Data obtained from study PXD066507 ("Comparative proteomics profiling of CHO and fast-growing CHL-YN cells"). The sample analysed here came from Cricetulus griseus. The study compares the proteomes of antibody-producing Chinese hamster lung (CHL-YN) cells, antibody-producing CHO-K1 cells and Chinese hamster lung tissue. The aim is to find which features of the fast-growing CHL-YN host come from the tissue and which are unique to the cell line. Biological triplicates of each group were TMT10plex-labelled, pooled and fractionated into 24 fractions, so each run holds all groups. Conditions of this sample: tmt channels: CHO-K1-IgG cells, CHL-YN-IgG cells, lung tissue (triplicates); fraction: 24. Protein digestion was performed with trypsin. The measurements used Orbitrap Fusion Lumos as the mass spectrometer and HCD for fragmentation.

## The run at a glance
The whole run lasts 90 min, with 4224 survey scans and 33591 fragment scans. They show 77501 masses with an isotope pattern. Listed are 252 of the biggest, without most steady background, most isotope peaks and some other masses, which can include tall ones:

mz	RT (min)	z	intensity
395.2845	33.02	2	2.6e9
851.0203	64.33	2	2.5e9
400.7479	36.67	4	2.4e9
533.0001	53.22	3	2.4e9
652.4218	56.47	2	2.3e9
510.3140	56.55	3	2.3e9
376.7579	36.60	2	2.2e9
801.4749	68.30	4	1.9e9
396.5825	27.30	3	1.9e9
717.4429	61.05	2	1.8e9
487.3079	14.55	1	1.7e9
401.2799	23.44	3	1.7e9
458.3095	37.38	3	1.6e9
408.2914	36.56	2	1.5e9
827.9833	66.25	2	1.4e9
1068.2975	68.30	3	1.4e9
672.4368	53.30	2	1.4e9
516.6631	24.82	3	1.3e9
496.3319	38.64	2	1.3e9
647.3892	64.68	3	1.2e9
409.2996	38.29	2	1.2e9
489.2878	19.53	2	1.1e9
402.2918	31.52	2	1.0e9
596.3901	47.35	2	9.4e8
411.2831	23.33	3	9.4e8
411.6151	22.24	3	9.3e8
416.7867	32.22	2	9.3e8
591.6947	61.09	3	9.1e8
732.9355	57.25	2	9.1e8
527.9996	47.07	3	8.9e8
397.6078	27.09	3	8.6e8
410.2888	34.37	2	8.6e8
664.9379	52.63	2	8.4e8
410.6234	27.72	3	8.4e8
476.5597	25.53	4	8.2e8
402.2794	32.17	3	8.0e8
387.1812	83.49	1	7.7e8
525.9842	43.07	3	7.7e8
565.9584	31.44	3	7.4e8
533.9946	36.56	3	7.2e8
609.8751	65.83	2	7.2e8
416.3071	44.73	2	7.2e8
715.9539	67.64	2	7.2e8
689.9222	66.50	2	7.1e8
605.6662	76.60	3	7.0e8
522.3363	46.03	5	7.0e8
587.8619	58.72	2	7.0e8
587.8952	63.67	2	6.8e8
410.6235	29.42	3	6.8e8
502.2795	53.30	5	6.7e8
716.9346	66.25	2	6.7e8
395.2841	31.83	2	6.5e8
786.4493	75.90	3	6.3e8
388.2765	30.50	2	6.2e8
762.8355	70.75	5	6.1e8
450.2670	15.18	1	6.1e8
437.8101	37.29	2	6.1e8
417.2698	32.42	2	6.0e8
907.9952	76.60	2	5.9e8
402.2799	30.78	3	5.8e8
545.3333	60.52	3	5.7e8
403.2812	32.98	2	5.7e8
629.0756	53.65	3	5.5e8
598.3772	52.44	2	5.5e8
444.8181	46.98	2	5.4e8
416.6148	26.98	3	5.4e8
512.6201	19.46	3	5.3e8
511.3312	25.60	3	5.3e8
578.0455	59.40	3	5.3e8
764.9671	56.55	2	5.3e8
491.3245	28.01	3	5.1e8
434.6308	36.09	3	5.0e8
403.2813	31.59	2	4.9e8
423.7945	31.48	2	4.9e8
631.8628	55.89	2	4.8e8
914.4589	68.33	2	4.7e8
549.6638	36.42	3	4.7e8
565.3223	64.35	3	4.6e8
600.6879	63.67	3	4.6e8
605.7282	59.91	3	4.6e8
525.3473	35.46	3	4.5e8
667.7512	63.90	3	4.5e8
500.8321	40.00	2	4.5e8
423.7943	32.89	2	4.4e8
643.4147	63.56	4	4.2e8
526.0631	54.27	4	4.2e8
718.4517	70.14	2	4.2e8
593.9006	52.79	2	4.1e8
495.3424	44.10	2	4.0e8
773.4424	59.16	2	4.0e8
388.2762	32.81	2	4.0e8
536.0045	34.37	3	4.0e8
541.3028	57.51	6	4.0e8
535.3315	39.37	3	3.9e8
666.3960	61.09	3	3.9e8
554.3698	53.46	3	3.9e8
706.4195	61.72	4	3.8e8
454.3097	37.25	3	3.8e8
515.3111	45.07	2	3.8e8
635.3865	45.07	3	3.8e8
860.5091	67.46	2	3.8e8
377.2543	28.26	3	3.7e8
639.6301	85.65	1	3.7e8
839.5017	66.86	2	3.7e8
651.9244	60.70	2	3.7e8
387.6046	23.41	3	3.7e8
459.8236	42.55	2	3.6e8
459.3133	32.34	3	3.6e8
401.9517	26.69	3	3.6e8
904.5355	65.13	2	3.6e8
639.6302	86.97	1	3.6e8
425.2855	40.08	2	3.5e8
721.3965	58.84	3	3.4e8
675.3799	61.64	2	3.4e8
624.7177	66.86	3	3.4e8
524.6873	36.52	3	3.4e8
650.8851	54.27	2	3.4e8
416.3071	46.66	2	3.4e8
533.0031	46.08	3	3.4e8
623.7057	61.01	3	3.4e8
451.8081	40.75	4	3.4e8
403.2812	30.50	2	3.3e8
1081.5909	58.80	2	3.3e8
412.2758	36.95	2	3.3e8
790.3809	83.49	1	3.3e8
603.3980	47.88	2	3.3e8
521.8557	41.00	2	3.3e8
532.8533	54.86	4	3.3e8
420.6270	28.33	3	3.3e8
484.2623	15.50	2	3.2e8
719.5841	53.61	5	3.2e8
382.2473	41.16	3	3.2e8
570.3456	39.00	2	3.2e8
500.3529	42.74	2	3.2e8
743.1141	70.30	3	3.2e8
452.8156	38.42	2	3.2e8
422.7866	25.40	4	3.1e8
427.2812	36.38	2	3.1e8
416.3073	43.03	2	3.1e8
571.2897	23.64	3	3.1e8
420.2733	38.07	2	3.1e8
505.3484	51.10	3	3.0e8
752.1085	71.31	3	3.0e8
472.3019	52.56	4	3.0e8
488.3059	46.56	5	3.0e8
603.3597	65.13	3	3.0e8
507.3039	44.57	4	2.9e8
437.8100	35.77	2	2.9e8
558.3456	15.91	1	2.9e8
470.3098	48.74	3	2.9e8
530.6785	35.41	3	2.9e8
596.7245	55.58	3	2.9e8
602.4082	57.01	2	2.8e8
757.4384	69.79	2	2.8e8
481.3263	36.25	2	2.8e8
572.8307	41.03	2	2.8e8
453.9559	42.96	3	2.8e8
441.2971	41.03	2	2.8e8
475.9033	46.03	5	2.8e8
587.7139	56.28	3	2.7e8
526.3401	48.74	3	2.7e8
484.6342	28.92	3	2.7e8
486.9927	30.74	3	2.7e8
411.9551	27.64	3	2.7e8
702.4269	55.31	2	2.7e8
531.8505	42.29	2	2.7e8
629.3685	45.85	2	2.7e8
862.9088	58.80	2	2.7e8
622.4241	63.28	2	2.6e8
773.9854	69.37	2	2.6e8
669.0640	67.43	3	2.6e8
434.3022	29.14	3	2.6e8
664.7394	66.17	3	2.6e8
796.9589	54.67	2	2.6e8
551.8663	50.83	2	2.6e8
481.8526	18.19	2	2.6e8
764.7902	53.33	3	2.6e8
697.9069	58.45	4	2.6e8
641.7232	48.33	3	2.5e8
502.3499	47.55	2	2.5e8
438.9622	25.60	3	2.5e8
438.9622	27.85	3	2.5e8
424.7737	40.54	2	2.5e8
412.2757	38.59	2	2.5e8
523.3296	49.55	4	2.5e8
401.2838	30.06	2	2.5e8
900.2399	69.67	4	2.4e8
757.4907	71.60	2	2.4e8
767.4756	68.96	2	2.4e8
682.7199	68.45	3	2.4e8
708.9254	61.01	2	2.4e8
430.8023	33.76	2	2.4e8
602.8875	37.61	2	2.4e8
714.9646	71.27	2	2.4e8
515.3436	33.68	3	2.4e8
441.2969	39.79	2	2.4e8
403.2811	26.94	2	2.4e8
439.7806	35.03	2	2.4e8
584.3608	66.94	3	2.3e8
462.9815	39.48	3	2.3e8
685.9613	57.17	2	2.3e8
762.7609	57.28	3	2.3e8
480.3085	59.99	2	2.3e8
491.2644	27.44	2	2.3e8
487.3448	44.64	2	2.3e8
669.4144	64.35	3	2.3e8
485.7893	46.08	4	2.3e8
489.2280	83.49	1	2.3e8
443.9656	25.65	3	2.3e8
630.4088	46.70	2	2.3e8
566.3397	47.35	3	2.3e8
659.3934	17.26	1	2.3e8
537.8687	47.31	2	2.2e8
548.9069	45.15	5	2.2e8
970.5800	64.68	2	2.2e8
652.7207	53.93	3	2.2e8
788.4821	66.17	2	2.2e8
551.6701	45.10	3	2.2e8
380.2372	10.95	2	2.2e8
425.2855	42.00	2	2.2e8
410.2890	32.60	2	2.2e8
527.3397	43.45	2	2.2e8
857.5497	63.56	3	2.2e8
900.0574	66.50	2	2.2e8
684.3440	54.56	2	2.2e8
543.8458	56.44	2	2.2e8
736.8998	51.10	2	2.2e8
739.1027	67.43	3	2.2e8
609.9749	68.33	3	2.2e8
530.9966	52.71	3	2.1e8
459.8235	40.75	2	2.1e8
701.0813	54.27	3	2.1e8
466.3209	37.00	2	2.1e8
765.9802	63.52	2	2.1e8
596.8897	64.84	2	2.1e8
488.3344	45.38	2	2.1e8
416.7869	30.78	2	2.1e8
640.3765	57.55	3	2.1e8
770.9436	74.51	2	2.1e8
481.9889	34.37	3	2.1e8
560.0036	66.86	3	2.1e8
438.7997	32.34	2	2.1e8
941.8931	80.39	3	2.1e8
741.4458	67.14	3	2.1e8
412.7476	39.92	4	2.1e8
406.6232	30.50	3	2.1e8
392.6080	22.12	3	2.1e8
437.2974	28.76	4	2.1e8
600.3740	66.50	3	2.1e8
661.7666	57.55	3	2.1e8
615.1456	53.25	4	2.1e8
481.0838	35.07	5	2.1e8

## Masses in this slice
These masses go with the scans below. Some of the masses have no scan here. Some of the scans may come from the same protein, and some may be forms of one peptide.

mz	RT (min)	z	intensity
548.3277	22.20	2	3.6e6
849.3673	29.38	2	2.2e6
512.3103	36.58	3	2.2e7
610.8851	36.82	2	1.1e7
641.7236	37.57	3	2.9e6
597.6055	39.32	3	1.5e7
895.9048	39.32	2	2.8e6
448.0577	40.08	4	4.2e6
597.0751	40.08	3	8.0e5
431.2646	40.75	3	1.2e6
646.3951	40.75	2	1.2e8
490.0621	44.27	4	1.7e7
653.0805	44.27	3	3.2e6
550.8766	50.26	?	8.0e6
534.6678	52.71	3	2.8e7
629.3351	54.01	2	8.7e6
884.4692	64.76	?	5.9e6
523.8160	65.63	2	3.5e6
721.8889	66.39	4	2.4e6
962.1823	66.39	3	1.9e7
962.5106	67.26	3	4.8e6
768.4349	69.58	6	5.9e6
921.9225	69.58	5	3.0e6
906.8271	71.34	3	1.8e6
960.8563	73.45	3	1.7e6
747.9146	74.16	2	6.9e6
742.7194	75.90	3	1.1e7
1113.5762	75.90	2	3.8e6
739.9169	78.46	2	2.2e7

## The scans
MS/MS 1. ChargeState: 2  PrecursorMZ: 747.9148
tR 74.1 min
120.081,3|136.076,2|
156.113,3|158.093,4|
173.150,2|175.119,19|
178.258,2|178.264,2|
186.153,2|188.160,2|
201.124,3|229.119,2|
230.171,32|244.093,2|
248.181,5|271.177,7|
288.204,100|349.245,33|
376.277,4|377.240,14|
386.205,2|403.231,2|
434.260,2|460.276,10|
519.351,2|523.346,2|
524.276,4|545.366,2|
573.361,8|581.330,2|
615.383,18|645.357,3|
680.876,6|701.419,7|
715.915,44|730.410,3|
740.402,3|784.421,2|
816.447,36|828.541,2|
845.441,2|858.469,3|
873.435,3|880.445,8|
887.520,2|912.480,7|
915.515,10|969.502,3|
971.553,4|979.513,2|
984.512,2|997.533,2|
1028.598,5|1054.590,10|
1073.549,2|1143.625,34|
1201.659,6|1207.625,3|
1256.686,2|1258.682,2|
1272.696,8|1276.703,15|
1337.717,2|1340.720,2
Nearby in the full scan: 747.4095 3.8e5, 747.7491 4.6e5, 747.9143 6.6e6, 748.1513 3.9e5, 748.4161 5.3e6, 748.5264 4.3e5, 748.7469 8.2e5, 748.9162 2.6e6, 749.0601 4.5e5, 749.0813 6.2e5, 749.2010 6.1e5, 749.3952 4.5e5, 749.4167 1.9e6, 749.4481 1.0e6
Fragment annotation:
y1+ +R	175.119
y2+ +L	288.204
y3+ +D	403.231
y5+ +VL	615.383
y6+ +D	730.410
y7+ +Q	858.469
y8+ +L	971.553
b1+ +(+229.16)-F	377.240
b2+ +M(+15.99)	524.276
b5+ +LQD	880.445
b6+ +V	979.513
b8+ +LD	1207.625
y1-NH3+	158.093
y2-NH3+	271.177
y3-NH3+	386.205
y9-CH4SO+	1054.590
b2-CH4SO+	460.276
b3-CH4SO+	573.361
b4-CH4SO+	701.419
b5-CH4SO+	816.447
b6-CH4SO+	915.515
b7-CH4SO+	1028.598
b8-CH4SO+	1143.625
a1+	349.245
parent-CH4SO++	715.915
LD-CO internal	201.124
LD internal	229.119
QD internal	244.093
immonium F	120.081
intact tag	230.171
Interpretation: (+229.16)-FM(+15.99)LQDVLDLR
Confidence: 50%
Close rivals: (+229.16)-FM(+15.99)LQDVIDLR (50%)

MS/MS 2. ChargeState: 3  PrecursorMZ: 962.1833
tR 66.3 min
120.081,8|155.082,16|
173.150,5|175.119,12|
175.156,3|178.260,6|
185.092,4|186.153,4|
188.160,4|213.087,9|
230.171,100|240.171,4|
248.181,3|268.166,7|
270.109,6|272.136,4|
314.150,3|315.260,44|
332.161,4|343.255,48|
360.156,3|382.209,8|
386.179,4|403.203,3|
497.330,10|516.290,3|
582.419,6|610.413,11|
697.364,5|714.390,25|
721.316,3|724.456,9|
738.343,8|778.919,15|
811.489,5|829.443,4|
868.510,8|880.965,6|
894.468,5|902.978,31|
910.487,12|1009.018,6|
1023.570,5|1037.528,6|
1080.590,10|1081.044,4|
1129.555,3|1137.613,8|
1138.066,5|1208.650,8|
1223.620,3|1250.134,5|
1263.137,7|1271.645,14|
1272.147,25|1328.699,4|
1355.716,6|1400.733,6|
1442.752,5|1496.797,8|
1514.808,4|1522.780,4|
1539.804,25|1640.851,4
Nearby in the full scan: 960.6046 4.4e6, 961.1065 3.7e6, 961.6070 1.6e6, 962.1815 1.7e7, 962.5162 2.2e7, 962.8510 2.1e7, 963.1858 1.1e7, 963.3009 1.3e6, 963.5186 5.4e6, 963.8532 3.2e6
Fragment annotation:
y1+ +R	175.119
y3+ +NN	403.203
y4+ +L	516.290
y6+ +PT	714.390
y14++	778.919
y15++ +T	829.443
y16++ +F	902.978
y18++ +PD	1009.018
y19++ +G	1037.528
y20++ +S	1081.044
y21++ +N	1138.066
y24++ +PGI	1271.645
b1+ +(+229.16)-L	343.255
b3+ +PG	497.330
b4+ +I	610.413
b5+ +N	724.456
b6+ +S	811.489
b7+ +G	868.510
b9+ +PD	1080.590
b11+ +FT	1328.699
b24++	1355.716
y2-NH3+	272.136
y3-NH3+	386.179
y6-NH3+	697.364
y8-NH3+	910.487
y9-NH3+	1023.570
y10-NH3+	1137.613
y11-NH3+	1208.650
y13-NH3+	1442.752
y14-NH3+	1539.804
y15-NH3+	1640.851
y16-NH3++	894.468
y21-NH3++	1129.555
y24-NH3++	1263.137
a1+	315.260
a4+	582.419
PG internal	155.082
PS internal	185.092
PD internal	213.087
PGI internal	268.166
GPD internal	270.109
PSF-H2O internal	314.150
PSF internal	332.161
PDF internal	360.156
PGIN internal	382.209
immonium F	120.081
intact tag	230.171
y24++ M+1	1272.147
Interpretation: (+229.16)-LPGINSGPDFTPSFANLGRPTLNNR
Confidence: 99%

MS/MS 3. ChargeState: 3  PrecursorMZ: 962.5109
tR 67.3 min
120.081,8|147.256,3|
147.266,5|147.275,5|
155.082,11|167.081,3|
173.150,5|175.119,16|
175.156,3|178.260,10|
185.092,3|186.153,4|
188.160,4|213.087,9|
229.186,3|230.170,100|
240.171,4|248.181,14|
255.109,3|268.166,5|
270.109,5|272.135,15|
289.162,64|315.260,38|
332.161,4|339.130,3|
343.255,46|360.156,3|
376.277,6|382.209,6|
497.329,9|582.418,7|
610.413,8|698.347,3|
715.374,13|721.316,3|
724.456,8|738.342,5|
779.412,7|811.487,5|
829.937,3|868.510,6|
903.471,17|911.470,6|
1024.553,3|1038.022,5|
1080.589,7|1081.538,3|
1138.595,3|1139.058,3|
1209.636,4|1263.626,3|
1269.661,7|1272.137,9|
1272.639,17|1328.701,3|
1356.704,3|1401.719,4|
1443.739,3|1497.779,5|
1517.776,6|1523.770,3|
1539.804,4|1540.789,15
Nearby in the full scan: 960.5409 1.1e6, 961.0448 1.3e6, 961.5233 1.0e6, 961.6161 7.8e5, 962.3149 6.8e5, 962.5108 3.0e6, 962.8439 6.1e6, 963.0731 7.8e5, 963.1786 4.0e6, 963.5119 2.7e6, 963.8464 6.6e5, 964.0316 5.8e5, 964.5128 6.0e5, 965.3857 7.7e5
Relative to scan 2, the neutral mass is about 0.98 Da heavier. Recurring here: that scan's b3+, b4+, b5+, b6+, b7+, b9+, b11+ and y1+. Moved by the same mass, divided by the ion's charge: that scan's y6+ to 715.374, y14++ to 779.412, y15++ to 829.937, y16++ to 903.471, y19++ to 1038.022.
Fragment annotation:
y1+ +R	175.119
y2+ +N	289.162
y6+	715.374
y14++	779.412
y15++ +T	829.937
y16++ +F	903.471
y19++ +GPD	1038.022
y20++ +S	1081.538
y24++	1272.137
b1+ +(+229.16)-L	343.255
b3+ +PG	497.329
b4+ +I	610.413
b5+ +N	724.456
b6+ +S	811.487
b7+ +G	868.510
b9+ +PD	1080.589
b11+ +FT	1328.701
y2-NH3+	272.135
y6-NH3+	698.347
y8-NH3+	911.470
y9-NH3+	1024.553
y10-NH3+	1138.595
y12-NH3+	1356.704
y13-NH3+	1443.739
y14-H2O+	1539.804
y14-NH3+	1540.789
y24-NH3++	1263.626
a1+	315.260
a4+	582.418
PG internal	155.082
PS-H2O internal	167.081
PS internal	185.092
PD internal	213.087
PGI internal	268.166
GPD internal	270.109
PSF internal	332.161
PDF internal	360.156
PGIN internal	382.209
immonium F	120.081
intact tag	230.170
y24++ M+1	1272.639
Interpretation: (+229.16)-LPGINSGPDFTPSFANLGRPTLN(+0.98)NR
Confidence: 99%

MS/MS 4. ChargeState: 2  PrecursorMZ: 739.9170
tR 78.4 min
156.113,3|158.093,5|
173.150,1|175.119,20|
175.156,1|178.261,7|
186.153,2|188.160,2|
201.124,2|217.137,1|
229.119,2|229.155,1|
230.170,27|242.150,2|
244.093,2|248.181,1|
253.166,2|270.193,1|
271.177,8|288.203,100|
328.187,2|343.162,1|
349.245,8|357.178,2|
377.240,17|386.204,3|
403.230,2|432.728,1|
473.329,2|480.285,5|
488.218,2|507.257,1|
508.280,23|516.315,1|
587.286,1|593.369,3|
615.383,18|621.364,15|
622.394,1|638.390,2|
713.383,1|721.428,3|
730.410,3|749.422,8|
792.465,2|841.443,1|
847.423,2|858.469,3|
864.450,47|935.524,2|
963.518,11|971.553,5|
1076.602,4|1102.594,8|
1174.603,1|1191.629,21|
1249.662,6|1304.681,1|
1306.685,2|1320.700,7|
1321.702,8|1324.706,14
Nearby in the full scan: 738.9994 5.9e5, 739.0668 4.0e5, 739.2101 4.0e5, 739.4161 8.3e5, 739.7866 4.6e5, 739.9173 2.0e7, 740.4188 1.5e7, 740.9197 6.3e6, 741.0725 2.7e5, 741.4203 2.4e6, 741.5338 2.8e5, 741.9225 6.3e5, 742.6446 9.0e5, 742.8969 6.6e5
Fragment annotation:
y1+ +R	175.119
y2+ +L	288.203
y3+ +D	403.230
y4+ +L	516.315
y5+ +V	615.383
y6+ +D	730.410
y7+ +Q	858.469
y8+ +L	971.553
y9+ +M	1102.594
b1+ +(+229.16)-F	377.240
b2+ +M	508.280
b3+ +L	621.364
b4+ +Q	749.422
b5+ +D	864.450
b6+ +V	963.518
b7+ +L	1076.602
b8+ +D	1191.629
y1-NH3+	158.093
y2-H2O+	270.193
y2-NH3+	271.177
y3-NH3+	386.204
y6-NH3+	713.383
y7-NH3+	841.443
b5-NH3+	847.423
b8-NH3+	1174.603
a1+	349.245
a2+	480.285
a3+	593.369
a4+	721.428
a6+	935.524
LD-CO internal	201.124
LD internal	229.119
LQ internal	242.150
QD internal	244.093
DVL internal	328.187
QDV internal	343.162
LQD internal	357.178
MLQD internal	488.218
intact tag	230.170
Interpretation: (+229.16)-FMLQDVLDLR
Confidence: 50%
Close rivals: (+229.16)-FMLQDVIDLR (50%)

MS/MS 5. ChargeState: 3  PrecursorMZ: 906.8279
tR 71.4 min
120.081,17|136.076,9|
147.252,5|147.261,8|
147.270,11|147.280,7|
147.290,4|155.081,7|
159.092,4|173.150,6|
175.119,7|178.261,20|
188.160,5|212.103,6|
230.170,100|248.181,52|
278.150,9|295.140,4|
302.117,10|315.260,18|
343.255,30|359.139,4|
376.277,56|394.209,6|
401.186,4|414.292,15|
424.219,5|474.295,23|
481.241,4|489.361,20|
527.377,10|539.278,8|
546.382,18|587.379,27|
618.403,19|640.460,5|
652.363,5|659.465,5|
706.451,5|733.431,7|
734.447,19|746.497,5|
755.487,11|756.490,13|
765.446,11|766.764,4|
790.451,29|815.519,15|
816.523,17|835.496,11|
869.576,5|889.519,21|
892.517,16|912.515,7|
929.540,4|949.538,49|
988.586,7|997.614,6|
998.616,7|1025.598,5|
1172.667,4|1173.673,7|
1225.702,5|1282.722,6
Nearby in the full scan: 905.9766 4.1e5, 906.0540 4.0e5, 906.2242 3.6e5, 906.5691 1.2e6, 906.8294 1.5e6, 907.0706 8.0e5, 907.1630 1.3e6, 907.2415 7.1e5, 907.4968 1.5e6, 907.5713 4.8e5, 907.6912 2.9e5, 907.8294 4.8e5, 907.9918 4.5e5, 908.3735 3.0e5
Fragment annotation:
y1+ +K(+229.16)	376.277
y2+ +L	489.361
y3+ +E	618.403
y4+ +D	733.431
y5+ +G	790.451
y6+ +V	889.519
y7+ +V	988.586
b1+ +(+229.16)-I	343.255
b2+ +M	474.295
b3+ +L	587.379
b4+ +F	734.447
b5+ +T	835.496
b6+ +G	892.517
b7+ +G	949.538
y10-CH4SO+	1225.702
y11-CH4SO+	1282.722
a1+	315.260
a4+	706.451
GP internal	155.081
GGP internal	212.103
PGM(+15.99) internal	302.117
GPGM(+15.99) internal	359.139
PGM(+15.99)V internal	401.186
PPTQ internal	424.219
PPTQG internal	481.241
immonium F	120.081
intact tag	230.170
Interpretation: (+229.16)-IMLFTGGPPTQGPGM(+15.99)VVGDELK(+229.16)
Confidence: 99%

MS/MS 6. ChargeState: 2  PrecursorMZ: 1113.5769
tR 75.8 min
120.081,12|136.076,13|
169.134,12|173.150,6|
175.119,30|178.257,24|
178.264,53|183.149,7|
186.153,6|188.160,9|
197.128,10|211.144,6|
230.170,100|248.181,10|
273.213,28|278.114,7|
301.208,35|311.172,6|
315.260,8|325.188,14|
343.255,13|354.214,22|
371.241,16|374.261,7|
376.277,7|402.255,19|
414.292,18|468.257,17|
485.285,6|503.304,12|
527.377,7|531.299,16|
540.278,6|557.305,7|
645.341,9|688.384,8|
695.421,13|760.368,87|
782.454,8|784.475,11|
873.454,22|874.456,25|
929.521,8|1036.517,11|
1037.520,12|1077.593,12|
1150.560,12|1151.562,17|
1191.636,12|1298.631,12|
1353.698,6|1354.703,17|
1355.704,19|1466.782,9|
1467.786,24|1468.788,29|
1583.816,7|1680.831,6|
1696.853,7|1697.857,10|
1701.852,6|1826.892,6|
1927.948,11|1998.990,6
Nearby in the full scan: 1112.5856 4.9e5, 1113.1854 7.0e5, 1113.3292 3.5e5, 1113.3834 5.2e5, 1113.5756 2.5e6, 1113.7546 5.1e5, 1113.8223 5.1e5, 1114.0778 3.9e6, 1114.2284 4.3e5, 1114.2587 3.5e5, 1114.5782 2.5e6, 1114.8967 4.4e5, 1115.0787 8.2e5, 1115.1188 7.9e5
Fragment annotation:
y1+ +R	175.119
y3+ +PV	371.241
y4+ +N	485.285
y6+ +PL	695.421
y7+ +S	782.454
y8+ +F	929.521
y11+ +YNF	1353.698
y12+ +I	1466.782
b1+ +(+229.16)-A	301.208
b2+ +T	402.255
b3+ +E	531.299
b4+ +N	645.341
b5+ +D	760.368
b6+ +I	873.454
b7+ +Y	1036.517
b8+ +N	1150.560
y3-NH3+	354.214
y4-NH3+	468.257
a1+	273.213
a2+	374.261
a3+	503.304
PV-CO internal	169.134
PL-CO internal	183.149
PV internal	197.128
PL internal	211.144
YN internal	278.114
NPV internal	311.172
PLN internal	325.188
immonium F	120.081
immonium Y	136.076
intact tag	230.170
b6+ M+1	874.456
b7+ M+1	1037.520
b8+ M+1	1151.562
Interpretation: (+229.16)-ATENDIYNFFSPLNPVR
Confidence: 99%

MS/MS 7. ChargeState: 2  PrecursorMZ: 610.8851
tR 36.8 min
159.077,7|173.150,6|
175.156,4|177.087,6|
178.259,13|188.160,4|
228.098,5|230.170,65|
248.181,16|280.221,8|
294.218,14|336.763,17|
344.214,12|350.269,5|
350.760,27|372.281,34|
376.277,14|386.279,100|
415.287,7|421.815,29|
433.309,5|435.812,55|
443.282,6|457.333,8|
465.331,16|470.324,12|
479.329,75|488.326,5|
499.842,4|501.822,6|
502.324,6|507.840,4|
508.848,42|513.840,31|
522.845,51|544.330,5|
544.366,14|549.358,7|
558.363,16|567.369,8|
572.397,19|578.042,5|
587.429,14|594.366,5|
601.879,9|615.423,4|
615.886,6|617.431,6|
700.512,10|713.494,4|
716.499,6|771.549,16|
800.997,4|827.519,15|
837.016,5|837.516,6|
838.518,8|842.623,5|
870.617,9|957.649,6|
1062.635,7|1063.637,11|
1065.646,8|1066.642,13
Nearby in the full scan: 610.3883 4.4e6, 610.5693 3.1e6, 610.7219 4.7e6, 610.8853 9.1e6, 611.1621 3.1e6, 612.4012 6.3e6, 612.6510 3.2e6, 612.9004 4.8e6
Fragment annotation:
y2+ +AS	177.087
b1+ +(+229.16)-K(+229.16)	587.429
b2+ +L	700.512
b3+ +A	771.549
b4+ +V	870.617
b4++	435.812
b5+ +S	957.649
b5++	479.329
b6++ +S	522.845
b7++ +A	558.363
y2-H2O+	159.077
b5-H2O++	470.324
b6-H2O++	513.840
b7-H2O++	549.358
a4+	842.623
parent-H2O++	601.879
intact tag	230.170
Interpretation: (+229.16)-K(+229.16)LAVSSAS
Confidence: 85%

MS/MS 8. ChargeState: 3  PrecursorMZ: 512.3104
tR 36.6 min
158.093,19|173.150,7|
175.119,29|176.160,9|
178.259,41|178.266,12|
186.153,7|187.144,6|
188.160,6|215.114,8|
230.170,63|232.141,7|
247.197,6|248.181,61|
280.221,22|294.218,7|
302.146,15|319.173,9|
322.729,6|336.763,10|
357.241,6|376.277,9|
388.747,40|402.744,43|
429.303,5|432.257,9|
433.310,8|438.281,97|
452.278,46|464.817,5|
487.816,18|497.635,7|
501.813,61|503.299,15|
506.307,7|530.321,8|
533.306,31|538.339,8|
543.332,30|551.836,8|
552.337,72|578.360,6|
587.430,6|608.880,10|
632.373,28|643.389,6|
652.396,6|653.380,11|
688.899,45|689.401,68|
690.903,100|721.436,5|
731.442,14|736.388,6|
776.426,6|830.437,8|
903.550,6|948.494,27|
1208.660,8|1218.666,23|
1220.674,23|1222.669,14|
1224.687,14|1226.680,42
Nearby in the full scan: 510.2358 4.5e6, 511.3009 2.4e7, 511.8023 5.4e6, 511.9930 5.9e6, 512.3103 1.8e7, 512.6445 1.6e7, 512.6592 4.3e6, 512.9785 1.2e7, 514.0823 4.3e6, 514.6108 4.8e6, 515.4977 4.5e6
Fragment annotation:
y1+ +R	175.119
y2+ +G	232.141
y3+ +S	319.173
y4+ +I	432.257
y5+ +T	533.306
y6+ +V	632.373
y7+ +V	731.442
y9+ +GC(+57.02)	948.494
b1+ +(+229.16)-K(+229.16)	587.430
b1++	294.218
b2++ +G	322.729
b3++ +C(+57.02)	402.744
b4+ +V	903.550
b4++	452.278
b5++ +V	501.813
b6++ +T	552.337
b7++ +I	608.880
b8++ +S	652.396
y1-NH3+	158.093
y2-NH3+	215.114
y3-NH3+	302.146
b6-H2O++	543.332
b8-H2O++	643.389
parent-H2O+++	506.307
intact tag	230.170
Interpretation: (+229.16)-K(+229.16)GC(+57.02)VVTISGR
Confidence: 99%

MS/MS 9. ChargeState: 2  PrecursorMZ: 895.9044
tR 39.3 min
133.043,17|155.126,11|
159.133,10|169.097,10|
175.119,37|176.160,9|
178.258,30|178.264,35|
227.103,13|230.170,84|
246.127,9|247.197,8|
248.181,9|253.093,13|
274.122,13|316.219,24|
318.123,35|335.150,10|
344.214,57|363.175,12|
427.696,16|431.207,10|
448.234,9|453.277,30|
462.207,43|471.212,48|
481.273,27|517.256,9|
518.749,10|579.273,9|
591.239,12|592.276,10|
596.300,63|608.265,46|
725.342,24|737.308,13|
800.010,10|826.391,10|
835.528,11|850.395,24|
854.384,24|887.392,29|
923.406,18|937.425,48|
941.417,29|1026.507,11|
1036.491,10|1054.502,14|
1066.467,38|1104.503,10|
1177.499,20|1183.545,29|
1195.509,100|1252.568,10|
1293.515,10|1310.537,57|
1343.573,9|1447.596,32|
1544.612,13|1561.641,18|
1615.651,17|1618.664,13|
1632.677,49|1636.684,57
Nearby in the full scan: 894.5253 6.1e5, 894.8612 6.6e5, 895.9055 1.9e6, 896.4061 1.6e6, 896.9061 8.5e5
Fragment annotation:
y1+ +R	175.119
y2+ +C(+57.02)	335.150
y3+ +L	448.234
y4+ +C(+57.02)	608.265
y5+ +E	737.308
y6+ +L	850.395
y7+ +S	937.425
y8+ +E	1066.467
y9+ +E	1195.509
y10+ +D	1310.537
y11+ +H	1447.596
b1+ +(+229.16)-N	344.214
b2+ +H	481.273
b3+ +D	596.300
b4+ +E	725.342
b5+ +E	854.384
b6+ +S	941.417
b6++	471.212
b7+ +L	1054.502
b8+ +E	1183.545
b8++	592.276
b9+ +C(+57.02)	1343.573
y2-NH3+	318.123
y3-NH3+	431.207
y4-NH3+	591.239
y9-H2O+	1177.499
y10-NH3+	1293.515
b3-NH3+	579.273
b6-H2O+	923.406
b6-H2O++	462.207
b7-H2O+	1036.491
b7-H2O++	518.749
a1+	316.219
a2+	453.277
a5+	826.391
a7+	1026.507
parent-NH3++	887.392
C(+57.02)L-CO internal	246.127
HD internal	253.093
C(+57.02)L internal	274.122
immonium C(cam)	133.043
intact tag	230.170
Interpretation: (+229.16)-NHDEESLEC(+57.02)LC(+57.02)R
Confidence: 99%

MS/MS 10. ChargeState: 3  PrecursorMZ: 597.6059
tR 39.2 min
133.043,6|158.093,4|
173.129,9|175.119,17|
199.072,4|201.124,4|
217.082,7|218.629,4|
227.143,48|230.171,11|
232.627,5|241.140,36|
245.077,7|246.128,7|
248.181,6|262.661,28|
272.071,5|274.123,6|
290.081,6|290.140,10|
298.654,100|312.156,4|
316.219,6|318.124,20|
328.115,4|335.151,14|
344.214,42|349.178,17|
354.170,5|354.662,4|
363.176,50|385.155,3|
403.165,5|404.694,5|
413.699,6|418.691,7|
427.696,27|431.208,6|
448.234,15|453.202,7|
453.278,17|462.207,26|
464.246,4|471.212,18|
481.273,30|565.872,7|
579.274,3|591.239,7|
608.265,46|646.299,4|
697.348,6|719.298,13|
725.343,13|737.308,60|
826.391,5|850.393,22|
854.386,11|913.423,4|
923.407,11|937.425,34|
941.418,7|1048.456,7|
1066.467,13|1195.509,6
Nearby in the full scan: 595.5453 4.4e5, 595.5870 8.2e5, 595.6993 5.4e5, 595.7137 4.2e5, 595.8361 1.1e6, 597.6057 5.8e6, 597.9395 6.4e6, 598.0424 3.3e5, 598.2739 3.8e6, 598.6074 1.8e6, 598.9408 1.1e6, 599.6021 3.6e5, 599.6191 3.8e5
The same neutral mass as scan 9, in a different charge state and at about the same time. The peaks in common include scan 9's y2+, y3+, y4+, y5+, y6+, y7+, y8+ and y9+.
Fragment annotation:
y1+ +R	175.119
y2+ +C(+57.02)	335.151
y3+ +L	448.234
y4+ +C(+57.02)	608.265
y5+ +E	737.308
y6+ +L	850.393
y7+ +S	937.425
y8+ +E	1066.467
y9+ +E	1195.509
b1+ +(+229.16)-N	344.214
b2+ +H	481.273
b2++	241.140
b3++ +D	298.654
b4+ +E	725.343
b4++	363.176
b5+ +E	854.386
b5++	427.696
b6+ +S	941.418
b6++	471.212
y1-NH3+	158.093
y2-NH3+	318.124
y3-NH3+	431.208
y4-NH3+	591.239
y5-H2O+	719.298
y8-H2O+	1048.456
b2-NH3+	464.246
b2-NH3++	232.627
b3-NH3+	579.274
b3-NH3++	290.140
b4-H2O++	354.170
b4-NH3++	354.662
b5-H2O++	418.691
b6-H2O+	923.407
b6-H2O++	462.207
a1+	316.219
a2+	453.278
a4+	697.348
a5+	826.391
a6+	913.423
SL-CO internal	173.129
ES-H2O internal	199.072
SL internal	201.124
ES internal	217.082
DE internal	245.077
C(+57.02)L-CO internal	246.128
EC(+57.02)-H2O internal	272.071
C(+57.02)L internal	274.123
EC(+57.02) internal	290.081
LEC(+57.02)-H2O internal	385.155
LEC(+57.02) internal	403.165
immonium C(cam)	133.043
intact tag	230.171
Interpretation: (+229.16)-NHDEESLEC(+57.02)LC(+57.02)R
Confidence: 99%

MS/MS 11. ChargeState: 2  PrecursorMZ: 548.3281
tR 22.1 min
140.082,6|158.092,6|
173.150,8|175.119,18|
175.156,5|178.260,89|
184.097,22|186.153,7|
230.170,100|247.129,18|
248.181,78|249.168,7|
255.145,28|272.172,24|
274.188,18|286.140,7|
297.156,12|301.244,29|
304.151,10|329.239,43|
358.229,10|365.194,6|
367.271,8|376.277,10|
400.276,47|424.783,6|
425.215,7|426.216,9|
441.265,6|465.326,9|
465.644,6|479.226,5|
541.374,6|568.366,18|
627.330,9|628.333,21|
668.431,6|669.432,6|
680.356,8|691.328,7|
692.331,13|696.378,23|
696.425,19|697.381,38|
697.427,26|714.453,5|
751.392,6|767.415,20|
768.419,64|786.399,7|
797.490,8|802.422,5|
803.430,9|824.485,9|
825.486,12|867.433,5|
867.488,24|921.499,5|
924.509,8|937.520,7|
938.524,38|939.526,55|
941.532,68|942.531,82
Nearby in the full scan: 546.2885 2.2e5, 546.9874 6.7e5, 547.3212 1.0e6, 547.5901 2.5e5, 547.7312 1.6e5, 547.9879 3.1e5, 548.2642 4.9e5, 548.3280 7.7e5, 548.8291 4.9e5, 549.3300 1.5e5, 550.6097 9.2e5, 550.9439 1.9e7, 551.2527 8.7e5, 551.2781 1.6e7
Fragment annotation:
y1+ +R	175.119
y2+ +P	272.172
y6+	696.378
y7+ +A	767.415
b1+ +(+229.16)-V	329.239
b2+ +A	400.276
b4+ +PA	568.366
b5+ +Q	696.425
b6+ +Q	824.485
y1-NH3+	158.092
y2-NH3+	255.145
a1+	301.244
a5+	668.431
PAQ internal	297.156
PAQQ internal	425.215
intact tag	230.170
Interpretation: (+229.16)-VAPAQQPR
Confidence: 99%

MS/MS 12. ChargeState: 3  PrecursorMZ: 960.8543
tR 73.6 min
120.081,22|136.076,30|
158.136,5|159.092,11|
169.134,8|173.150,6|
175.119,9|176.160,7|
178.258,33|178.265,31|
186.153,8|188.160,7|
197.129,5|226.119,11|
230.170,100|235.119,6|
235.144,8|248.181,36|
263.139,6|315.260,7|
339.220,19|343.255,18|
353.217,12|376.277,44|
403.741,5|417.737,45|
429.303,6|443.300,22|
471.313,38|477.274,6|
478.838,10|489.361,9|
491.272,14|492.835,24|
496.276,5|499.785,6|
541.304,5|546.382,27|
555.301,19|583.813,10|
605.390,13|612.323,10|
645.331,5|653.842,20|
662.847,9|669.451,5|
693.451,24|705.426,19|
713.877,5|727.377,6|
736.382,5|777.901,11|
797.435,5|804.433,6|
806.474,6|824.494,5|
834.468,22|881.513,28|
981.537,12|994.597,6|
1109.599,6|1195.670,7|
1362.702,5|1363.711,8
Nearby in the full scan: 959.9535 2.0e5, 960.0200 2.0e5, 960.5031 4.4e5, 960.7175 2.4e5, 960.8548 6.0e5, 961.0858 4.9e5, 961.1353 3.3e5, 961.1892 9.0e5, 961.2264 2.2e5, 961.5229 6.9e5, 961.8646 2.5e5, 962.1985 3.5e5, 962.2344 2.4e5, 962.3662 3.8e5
Fragment annotation:
y1+ +K(+229.16)	376.277
y2+ +I	489.361
y3+ +G	546.382
y4+ +F	693.451
y5+ +M	824.494
y6+ +G	881.513
y7+ +L	994.597
y9+ +SN	1195.670
b1+ +(+229.16)-L	343.255
b2+ +Q	471.313
b4+ +PH	705.426
b4++	353.217
b5+ +E	834.468
b5++	417.737
b6+ +F	981.537
b6++	491.272
b7+ +Q	1109.599
b7++	555.301
b8++ +G	583.813
b9++ +G	612.323
b10++ +T	662.847
b11++ +F	736.382
b10-H2O++	653.842
b11-H2O++	727.377
b12-H2O++	777.901
a1+	315.260
a5+	806.474
QP internal	226.119
PH internal	235.119
immonium F	120.081
intact tag	230.170
Interpretation: (+229.16)-LQPHEFQGGTFTISNLGMFGIK(+229.16)
Confidence: 99%

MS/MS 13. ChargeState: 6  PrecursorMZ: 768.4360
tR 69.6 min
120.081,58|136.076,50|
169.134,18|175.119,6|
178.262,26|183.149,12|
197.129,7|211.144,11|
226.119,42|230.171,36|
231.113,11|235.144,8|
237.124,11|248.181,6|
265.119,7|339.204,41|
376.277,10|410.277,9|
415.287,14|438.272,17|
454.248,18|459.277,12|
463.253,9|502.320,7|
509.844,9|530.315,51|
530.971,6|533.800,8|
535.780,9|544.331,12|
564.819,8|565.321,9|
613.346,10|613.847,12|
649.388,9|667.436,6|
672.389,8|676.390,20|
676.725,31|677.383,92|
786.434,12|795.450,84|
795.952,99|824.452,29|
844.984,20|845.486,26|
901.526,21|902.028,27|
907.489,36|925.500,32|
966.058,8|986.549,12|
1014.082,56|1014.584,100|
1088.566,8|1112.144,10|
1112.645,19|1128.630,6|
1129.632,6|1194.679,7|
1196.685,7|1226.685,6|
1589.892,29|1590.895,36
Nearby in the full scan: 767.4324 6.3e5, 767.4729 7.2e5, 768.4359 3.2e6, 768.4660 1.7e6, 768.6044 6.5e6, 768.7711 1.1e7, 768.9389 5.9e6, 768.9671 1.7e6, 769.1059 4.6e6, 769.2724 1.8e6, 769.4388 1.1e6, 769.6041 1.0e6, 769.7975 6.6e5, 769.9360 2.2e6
Fragment annotation:
y1+ +R	175.119
y4++ +EK(+229.16)K(+229.16)	509.844
y9+	1589.892
y9++	795.450
y10++ +V	844.984
y11++ +L	901.526
y13++ +PQ	1014.082
y13+++	676.390
y15++ +PV	1112.144
b3+ +(+229.16)-AAS	459.277
b4+ +A	530.315
b5+ +F	677.383
b6+ +F	824.452
b7+ +T	925.500
b8+ +Y	1088.566
b7-H2O+	907.489
a4+	502.320
a5+	649.388
PV-CO internal	169.134
PL-CO internal	183.149
PV internal	197.129
PL internal	211.144
PQ internal	226.119
TY-CO internal	237.124
TY internal	265.119
PQL internal	339.204
GK(+229.16) internal	415.287
VPQL internal	438.272
YVSL internal	463.253
EGK(+229.16) internal	544.331
QEGK(+229.16) internal	672.389
immonium F	120.081
immonium Y	136.076
intact tag	230.171
y13+++ M+1	676.725
y9++ M+1	795.952
y10++ M+1	845.486
y11++ M+1	902.028
y13++ M+1	1014.584
y15++ M+1	1112.645
y9+ M+1	1590.895
Interpretation: (+229.16)-AASAFFTYVSLNQEGK(+229.16)PLPVPQLVPETEDEK(+229.16)K(+229.16)R
Confidence: 90%

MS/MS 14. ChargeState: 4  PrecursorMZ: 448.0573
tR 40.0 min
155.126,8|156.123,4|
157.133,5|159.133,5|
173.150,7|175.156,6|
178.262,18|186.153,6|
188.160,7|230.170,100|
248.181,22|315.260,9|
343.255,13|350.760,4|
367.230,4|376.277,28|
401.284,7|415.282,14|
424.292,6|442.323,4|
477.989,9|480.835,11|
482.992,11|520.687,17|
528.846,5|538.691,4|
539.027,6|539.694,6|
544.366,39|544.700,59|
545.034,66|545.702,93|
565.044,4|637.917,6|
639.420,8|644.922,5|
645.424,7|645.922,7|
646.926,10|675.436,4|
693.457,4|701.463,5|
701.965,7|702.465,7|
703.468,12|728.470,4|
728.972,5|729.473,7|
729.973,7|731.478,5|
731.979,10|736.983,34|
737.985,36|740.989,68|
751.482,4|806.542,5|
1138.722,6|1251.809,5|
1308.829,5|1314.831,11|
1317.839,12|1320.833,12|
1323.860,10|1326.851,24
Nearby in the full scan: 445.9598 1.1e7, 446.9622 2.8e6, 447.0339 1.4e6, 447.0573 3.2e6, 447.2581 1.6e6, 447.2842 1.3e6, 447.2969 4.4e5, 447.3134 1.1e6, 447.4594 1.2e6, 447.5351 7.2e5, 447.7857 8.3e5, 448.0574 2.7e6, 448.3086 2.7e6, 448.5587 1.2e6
Fragment annotation:
y1+ +K(+229.16)	376.277
y3++ +NK(+229.16)	424.292
y4++ +L	480.835
y6+++ +K(+229.16)E	482.992
b1+ +(+229.16)-I	343.255
b2++ +K(+229.16)	350.760
b3++ +E	415.282
b5++ +LN	528.846
a1+	315.260
intact tag	230.170
Interpretation: (+229.16)-IK(+229.16)ELNK(+229.16)K(+229.16)
Confidence: 90%

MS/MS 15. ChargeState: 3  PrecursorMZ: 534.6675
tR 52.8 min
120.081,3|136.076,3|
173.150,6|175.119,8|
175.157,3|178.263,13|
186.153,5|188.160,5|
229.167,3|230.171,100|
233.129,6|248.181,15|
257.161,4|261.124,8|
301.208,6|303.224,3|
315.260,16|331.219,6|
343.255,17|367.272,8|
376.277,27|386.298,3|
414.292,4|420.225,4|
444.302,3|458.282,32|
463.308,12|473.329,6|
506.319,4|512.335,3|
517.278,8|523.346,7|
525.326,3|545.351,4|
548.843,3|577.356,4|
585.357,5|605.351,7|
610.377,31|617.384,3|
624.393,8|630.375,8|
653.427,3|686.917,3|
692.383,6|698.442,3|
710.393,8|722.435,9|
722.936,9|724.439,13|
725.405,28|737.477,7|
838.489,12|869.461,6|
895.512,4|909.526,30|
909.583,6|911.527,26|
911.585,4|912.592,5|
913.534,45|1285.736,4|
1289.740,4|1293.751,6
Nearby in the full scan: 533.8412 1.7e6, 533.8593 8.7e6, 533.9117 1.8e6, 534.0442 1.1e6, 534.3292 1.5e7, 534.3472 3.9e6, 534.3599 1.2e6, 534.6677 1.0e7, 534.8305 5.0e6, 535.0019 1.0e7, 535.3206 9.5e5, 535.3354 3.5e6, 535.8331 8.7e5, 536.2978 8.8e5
Fragment annotation:
y1+ +K(+229.16)	376.277
y2++ +K(+229.16)	367.272
y5++ +FTD	548.843
y6++ +Y	630.375
b1+ +(+229.16)-I	343.255
b2+ +Y	506.319
b5+ +FTD	869.461
b6-NH3++	605.351
a1+	315.260
immonium F	120.081
immonium Y	136.076
intact tag	230.171
Interpretation: (+229.16)-IYFTDK(+229.16)K(+229.16)
Confidence: 95%

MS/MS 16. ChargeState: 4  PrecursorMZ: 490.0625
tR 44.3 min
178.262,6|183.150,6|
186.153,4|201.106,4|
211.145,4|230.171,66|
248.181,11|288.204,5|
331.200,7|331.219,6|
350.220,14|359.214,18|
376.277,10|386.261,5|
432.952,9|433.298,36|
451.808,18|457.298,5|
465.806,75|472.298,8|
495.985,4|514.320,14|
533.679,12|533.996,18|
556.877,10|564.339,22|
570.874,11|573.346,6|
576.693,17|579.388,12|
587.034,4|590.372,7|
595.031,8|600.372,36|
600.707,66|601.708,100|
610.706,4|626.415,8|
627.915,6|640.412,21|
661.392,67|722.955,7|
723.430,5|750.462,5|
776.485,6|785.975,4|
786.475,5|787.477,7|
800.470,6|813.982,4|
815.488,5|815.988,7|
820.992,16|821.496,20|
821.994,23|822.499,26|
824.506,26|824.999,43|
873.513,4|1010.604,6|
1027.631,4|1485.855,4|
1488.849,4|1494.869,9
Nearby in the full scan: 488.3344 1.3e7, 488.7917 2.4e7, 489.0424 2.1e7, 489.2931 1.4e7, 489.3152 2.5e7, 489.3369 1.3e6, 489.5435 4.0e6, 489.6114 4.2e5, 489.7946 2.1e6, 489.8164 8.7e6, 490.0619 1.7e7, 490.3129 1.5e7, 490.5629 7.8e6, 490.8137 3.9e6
Fragment annotation:
y1+ +K(+229.16)	376.277
y2+ +G	433.298
y3+ +M	564.339
y4+ +P	661.392
y4++	331.200
y7+ +PLR	1027.631
y7++	514.320
y9+++ +TK(+229.16)	495.985
y10+++ +I	533.679
b1+ +(+229.16)-E	359.214
b2+ +I	472.298
b3+ +T	573.346
b4++ +K(+229.16)	465.806
b6++ +PL	570.874
b7+++ +R	432.952
y5-NH3+	800.470
y7-NH3+	1010.604
b7-NH3++	640.412
a1+	331.219
intact tag	230.171
Interpretation: (+229.16)-EITK(+229.16)PLRPMGK(+229.16)
Confidence: 99%

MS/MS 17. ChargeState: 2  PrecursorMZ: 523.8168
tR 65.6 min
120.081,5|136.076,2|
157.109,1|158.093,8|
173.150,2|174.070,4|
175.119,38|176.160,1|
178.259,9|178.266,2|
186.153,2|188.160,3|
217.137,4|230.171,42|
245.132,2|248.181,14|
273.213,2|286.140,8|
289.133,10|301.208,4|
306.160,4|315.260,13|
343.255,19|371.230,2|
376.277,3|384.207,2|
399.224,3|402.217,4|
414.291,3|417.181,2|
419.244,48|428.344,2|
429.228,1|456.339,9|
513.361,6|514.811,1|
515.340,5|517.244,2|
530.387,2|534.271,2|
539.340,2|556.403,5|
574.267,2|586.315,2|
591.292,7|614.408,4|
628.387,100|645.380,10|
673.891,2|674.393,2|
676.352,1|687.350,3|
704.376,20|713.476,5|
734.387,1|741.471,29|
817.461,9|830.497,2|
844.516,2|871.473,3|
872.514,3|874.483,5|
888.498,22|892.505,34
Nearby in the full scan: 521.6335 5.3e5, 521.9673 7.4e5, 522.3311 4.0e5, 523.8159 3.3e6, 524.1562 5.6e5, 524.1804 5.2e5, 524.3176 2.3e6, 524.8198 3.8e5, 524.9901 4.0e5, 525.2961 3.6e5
Fragment annotation:
y1+ +R	175.119
y2+ +M	306.160
y3+ +L	419.244
y4+ +D	534.271
y5+ +G	591.292
y6+ +L	704.376
b1+ +(+229.16)-I	343.255
b2+ +L	456.339
b3+ +G	513.361
b4+ +D	628.387
b5+ +L	741.471
b6+ +M	872.514
y1-H2O+	157.109
y1-NH3+	158.093
y2-NH3+	289.133
y3-NH3+	402.217
y4-NH3+	517.244
y5-NH3+	574.267
y6-NH3+	687.350
a1+	315.260
a2+	428.344
a5+	713.476
a6+	844.516
parent-H2O++	514.811
LM-CO internal	217.137
LM internal	245.132
LGD internal	286.140
LGDL internal	399.224
GDLM internal	417.181
intact tag	230.171
Interpretation: (+229.16)-ILGDLMR
Confidence: 99%

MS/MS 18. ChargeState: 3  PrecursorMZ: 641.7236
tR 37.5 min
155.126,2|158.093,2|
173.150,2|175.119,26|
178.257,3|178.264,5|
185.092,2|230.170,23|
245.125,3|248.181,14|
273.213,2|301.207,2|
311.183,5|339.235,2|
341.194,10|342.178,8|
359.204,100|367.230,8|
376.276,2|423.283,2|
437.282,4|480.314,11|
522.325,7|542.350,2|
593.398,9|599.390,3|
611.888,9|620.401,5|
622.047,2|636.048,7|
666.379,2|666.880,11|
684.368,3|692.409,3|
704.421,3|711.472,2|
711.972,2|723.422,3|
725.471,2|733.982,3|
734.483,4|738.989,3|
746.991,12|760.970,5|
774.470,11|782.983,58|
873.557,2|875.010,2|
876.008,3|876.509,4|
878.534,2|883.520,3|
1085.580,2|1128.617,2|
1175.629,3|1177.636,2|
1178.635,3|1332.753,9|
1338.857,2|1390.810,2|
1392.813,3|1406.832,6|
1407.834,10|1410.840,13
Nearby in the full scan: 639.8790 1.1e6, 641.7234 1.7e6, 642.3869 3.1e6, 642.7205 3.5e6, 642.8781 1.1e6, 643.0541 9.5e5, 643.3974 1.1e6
Fragment annotation:
y1+ +R	175.119
y3+ +PS	359.204
y6+ +PLD	684.368
b1+ +(+229.16)-A	301.207
b4+ +NK(+229.16)T	873.557
b4++	437.282
b6++ +PL	542.350
b7++ +R	620.401
b9++ +PL	725.471
b10++ +D	782.983
y1-NH3+	158.093
y2-NH3+	245.125
y3-H2O+	341.194
y3-NH3+	342.178
b7-NH3++	611.888
b10-NH3++	774.470
a1+	273.213
parent-NH3+++	636.048
PS internal	185.092
PLRPLD internal	692.409
intact tag	230.170
Interpretation: (+229.16)-ANK(+229.16)TPLRPLDPSR
Confidence: 99%

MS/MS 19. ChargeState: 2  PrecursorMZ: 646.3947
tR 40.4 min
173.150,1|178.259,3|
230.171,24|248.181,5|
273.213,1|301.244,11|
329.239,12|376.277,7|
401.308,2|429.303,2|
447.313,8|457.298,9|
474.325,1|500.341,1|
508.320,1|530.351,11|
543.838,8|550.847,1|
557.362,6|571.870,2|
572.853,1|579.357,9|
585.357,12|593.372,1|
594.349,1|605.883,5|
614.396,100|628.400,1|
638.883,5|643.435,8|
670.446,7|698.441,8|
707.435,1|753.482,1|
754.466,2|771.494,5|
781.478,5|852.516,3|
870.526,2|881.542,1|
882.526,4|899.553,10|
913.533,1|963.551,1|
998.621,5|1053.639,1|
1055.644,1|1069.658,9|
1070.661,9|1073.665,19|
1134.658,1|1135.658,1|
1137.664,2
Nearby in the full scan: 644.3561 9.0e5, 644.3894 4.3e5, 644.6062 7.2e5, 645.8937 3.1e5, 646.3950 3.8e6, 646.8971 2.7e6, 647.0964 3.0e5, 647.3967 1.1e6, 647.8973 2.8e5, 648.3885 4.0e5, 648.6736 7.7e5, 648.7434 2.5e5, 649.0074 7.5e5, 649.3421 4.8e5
Fragment annotation:
y1+ +K(+229.16)	376.277
y2+ +A	447.313
y3+ +M(+15.99)	594.349
y4+ +L	707.435
y6+ +QQ	963.551
b1+ +(+229.16)-V	329.239
b2+ +Q	457.298
b3+ +Q	585.357
b4+ +L	698.441
y3-CH4SO+	530.351
y4-CH4SO+	643.435
y5-CH4SO+	771.494
y6-CH4SO+	899.553
b5-CH4SO+	781.478
b6-CH4SO+	852.516
a1+	301.244
a2+	429.303
a3+	557.362
a4+	670.446
parent-CH4SO++	614.396
intact tag	230.171
Interpretation: (+229.16)-VQQLM(+15.99)AK(+229.16)
Confidence: 99%

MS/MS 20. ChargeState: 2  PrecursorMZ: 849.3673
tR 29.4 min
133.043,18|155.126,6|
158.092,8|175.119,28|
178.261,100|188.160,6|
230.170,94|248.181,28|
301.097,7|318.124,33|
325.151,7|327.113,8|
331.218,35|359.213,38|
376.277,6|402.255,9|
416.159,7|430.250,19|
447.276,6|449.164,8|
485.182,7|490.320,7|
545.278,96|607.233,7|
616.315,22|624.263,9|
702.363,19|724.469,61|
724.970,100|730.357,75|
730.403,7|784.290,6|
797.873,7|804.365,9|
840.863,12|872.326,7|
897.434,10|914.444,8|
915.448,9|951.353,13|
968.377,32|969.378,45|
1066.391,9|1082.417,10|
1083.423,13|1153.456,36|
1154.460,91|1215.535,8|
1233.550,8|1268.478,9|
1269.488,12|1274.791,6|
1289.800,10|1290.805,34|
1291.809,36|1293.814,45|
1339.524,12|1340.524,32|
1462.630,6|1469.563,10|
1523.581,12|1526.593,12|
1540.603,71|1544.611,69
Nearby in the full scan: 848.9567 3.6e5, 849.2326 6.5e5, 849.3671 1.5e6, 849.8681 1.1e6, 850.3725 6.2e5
Fragment annotation:
y1+ +R	175.119
y5+	624.263
y6+ +C(+57.02)	784.290
y8+ +PS	968.377
y9+ +N	1082.417
y10+ +A	1153.456
y11+ +D	1268.478
y12+ +A	1339.524
b1+ +(+229.16)-E	359.213
b2+ +A	430.250
b3+ +D	545.278
b4+ +A	616.315
b5+ +N	730.357
b7+ +PS	914.444
y1-NH3+	158.092
y2-NH3+	318.124
y3-NH3+	449.164
y5-NH3+	607.233
y8-NH3+	951.353
a1+	331.218
a2+	402.255
a5+	702.363
PSC(+57.02)A internal	416.159
immonium C(cam)	133.043
intact tag	230.170
b7+ M+1	915.448
y9+ M+1	1083.423
y11+ M+1	1269.488
Interpretation: (+229.16)-EADANPSC(+57.02)ASMC(+57.02)R
Confidence: 99%

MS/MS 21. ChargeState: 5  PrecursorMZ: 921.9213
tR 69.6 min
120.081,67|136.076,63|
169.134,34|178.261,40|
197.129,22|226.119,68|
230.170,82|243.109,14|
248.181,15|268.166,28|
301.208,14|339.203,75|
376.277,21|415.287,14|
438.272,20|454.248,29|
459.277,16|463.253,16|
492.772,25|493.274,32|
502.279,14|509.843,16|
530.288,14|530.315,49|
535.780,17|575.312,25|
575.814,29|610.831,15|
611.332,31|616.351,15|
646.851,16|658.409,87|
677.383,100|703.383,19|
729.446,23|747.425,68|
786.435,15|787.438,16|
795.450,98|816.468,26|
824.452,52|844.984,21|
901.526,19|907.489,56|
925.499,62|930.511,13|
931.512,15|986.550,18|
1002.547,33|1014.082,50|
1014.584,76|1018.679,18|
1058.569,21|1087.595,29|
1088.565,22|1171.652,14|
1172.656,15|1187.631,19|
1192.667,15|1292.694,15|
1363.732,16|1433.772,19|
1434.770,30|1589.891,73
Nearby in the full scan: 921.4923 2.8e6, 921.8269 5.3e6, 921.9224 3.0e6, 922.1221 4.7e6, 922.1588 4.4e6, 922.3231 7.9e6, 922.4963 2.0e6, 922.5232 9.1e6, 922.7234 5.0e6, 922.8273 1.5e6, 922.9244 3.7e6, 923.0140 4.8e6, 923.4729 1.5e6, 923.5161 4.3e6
Same neutral mass as scan 13, in a different charge state and at about the same time. Shared peaks include scan 13's b7+, b8+, y4++, y9+, y9++, y10++, y11++ and y13++.
Fragment annotation:
y4+	1018.679
y4++	509.843
y9+	1589.891
y9++	795.450
y10++ +V	844.984
y11++ +L	901.526
y13++ +PQ	1014.082
b1+ +(+229.16)-A	301.208
b3+ +AS	459.277
b4+ +A	530.315
b5+ +F	677.383
b6+ +F	824.452
b7+ +T	925.499
b8+ +Y	1088.565
b9+ +V	1187.631
b7-H2O+	907.489
PQL internal	339.203
VPQL internal	438.272
YVSL internal	463.253
immonium F	120.081
immonium Y	136.076
intact tag	230.170
y13++ M+1	1014.584
Interpretation: (+229.16)-AASAFFTYVSLNQEGK(+229.16)PLPVPQLVPETEDEK(+229.16)K(+229.16)R
Confidence: 90%

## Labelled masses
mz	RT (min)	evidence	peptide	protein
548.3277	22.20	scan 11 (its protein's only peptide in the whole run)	(+229.16)-VAPAQQPR	Ccna2 (rests on one peptide)
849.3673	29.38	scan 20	(+229.16)-EADANPSC(+57.02)ASMC(+57.02)R	Nup85
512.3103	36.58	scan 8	(+229.16)-K(+229.16)GC(+57.02)VVTISGR	Acot7
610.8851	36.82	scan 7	(+229.16)-K(+229.16)LAVSSAS	Sec23b
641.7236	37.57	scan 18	(+229.16)-ANK(+229.16)TPLRPLDPSR	Eif4g1
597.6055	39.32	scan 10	(+229.16)-NHDEESLEC(+57.02)LC(+57.02)R	Eif4g1
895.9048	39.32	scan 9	(+229.16)-NHDEESLEC(+57.02)LC(+57.02)R	Eif4g1
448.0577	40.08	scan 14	(+229.16)-IK(+229.16)ELNK(+229.16)K(+229.16)	Eif4g1
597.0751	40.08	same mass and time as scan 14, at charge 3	(+229.16)-IK(+229.16)ELNK(+229.16)K(+229.16)	Eif4g1
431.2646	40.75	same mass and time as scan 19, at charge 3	(+229.16)-VQQLM(+15.99)AK(+229.16)	Eif4g1
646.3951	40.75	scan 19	(+229.16)-VQQLM(+15.99)AK(+229.16)	Eif4g1
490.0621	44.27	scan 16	(+229.16)-EITK(+229.16)PLRPMGK(+229.16)	Eif4g1
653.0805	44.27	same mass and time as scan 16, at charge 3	(+229.16)-EITK(+229.16)PLRPMGK(+229.16)	Eif4g1
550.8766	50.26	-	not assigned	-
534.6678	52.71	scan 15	(+229.16)-IYFTDK(+229.16)K(+229.16)	Calnexin (A0A061I3K8)
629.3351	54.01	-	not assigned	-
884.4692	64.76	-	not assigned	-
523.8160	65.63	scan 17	(+229.16)-ILGDLMR	Nup85
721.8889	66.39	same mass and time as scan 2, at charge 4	(+229.16)-LPGINSGPDFTPSFANLGRPTLNNR	Eif4g1
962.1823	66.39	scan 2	(+229.16)-LPGINSGPDFTPSFANLGRPTLNNR	Eif4g1
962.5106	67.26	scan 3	(+229.16)-LPGINSGPDFTPSFANLGRPTLN(+0.98)NR	Eif4g1
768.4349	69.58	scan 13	(+229.16)-AASAFFTYVSLNQEGK(+229.16)PLPVPQLVPETEDEK(+229.16)K(+229.16)R	Acot7
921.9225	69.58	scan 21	(+229.16)-AASAFFTYVSLNQEGK(+229.16)PLPVPQLVPETEDEK(+229.16)K(+229.16)R	Acot7
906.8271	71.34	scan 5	(+229.16)-IMLFTGGPPTQGPGM(+15.99)VVGDELK(+229.16)	Sec23b
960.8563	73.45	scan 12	(+229.16)-LQPHEFQGGTFTISNLGMFGIK(+229.16)	Dlat
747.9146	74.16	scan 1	(+229.16)-FM(+15.99)LQDVLDLR (I or L uncertain)	Eif4g1
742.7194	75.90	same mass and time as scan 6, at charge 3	(+229.16)-ATENDIYNFFSPLNPVR	Hnrnpf
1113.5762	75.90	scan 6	(+229.16)-ATENDIYNFFSPLNPVR	Hnrnpf
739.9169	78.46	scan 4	(+229.16)-FMLQDVLDLR (I or L uncertain)	Eif4g1

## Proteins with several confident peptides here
- Scans 1, 2, 3, 4, 9, 10, 14, 16, 18 and 19: 7 peptides of Eukaryotic translation initiation factor 4, gamma 1 (Eif4g1, A0A8C2QPL5). These scans cover residues 516-522, 642-679, 924-935, 975-984, 1018-1024 and 1357-1367 of its 1596 residues.
- Scans 5 and 7: 2 peptides of Protein transport protein SEC23 (Sec23b, A0A3L7HE66). These scans cover residues 288-309 and 760-767 of its 767 residues.
- Scans 8, 13 and 21: 2 peptides of Cytosolic acyl coenzyme A thioester hydrolase (Acot7, A0A8C2LKR1). These scans cover residues 286-295 and 325-357 of its 380 residues.
- Scans 17 and 20: 2 peptides of Nuclear pore complex protein Nup85 (Nup85, A0A9J7GBW9). These scans cover residues 220-239 of its 657 residues.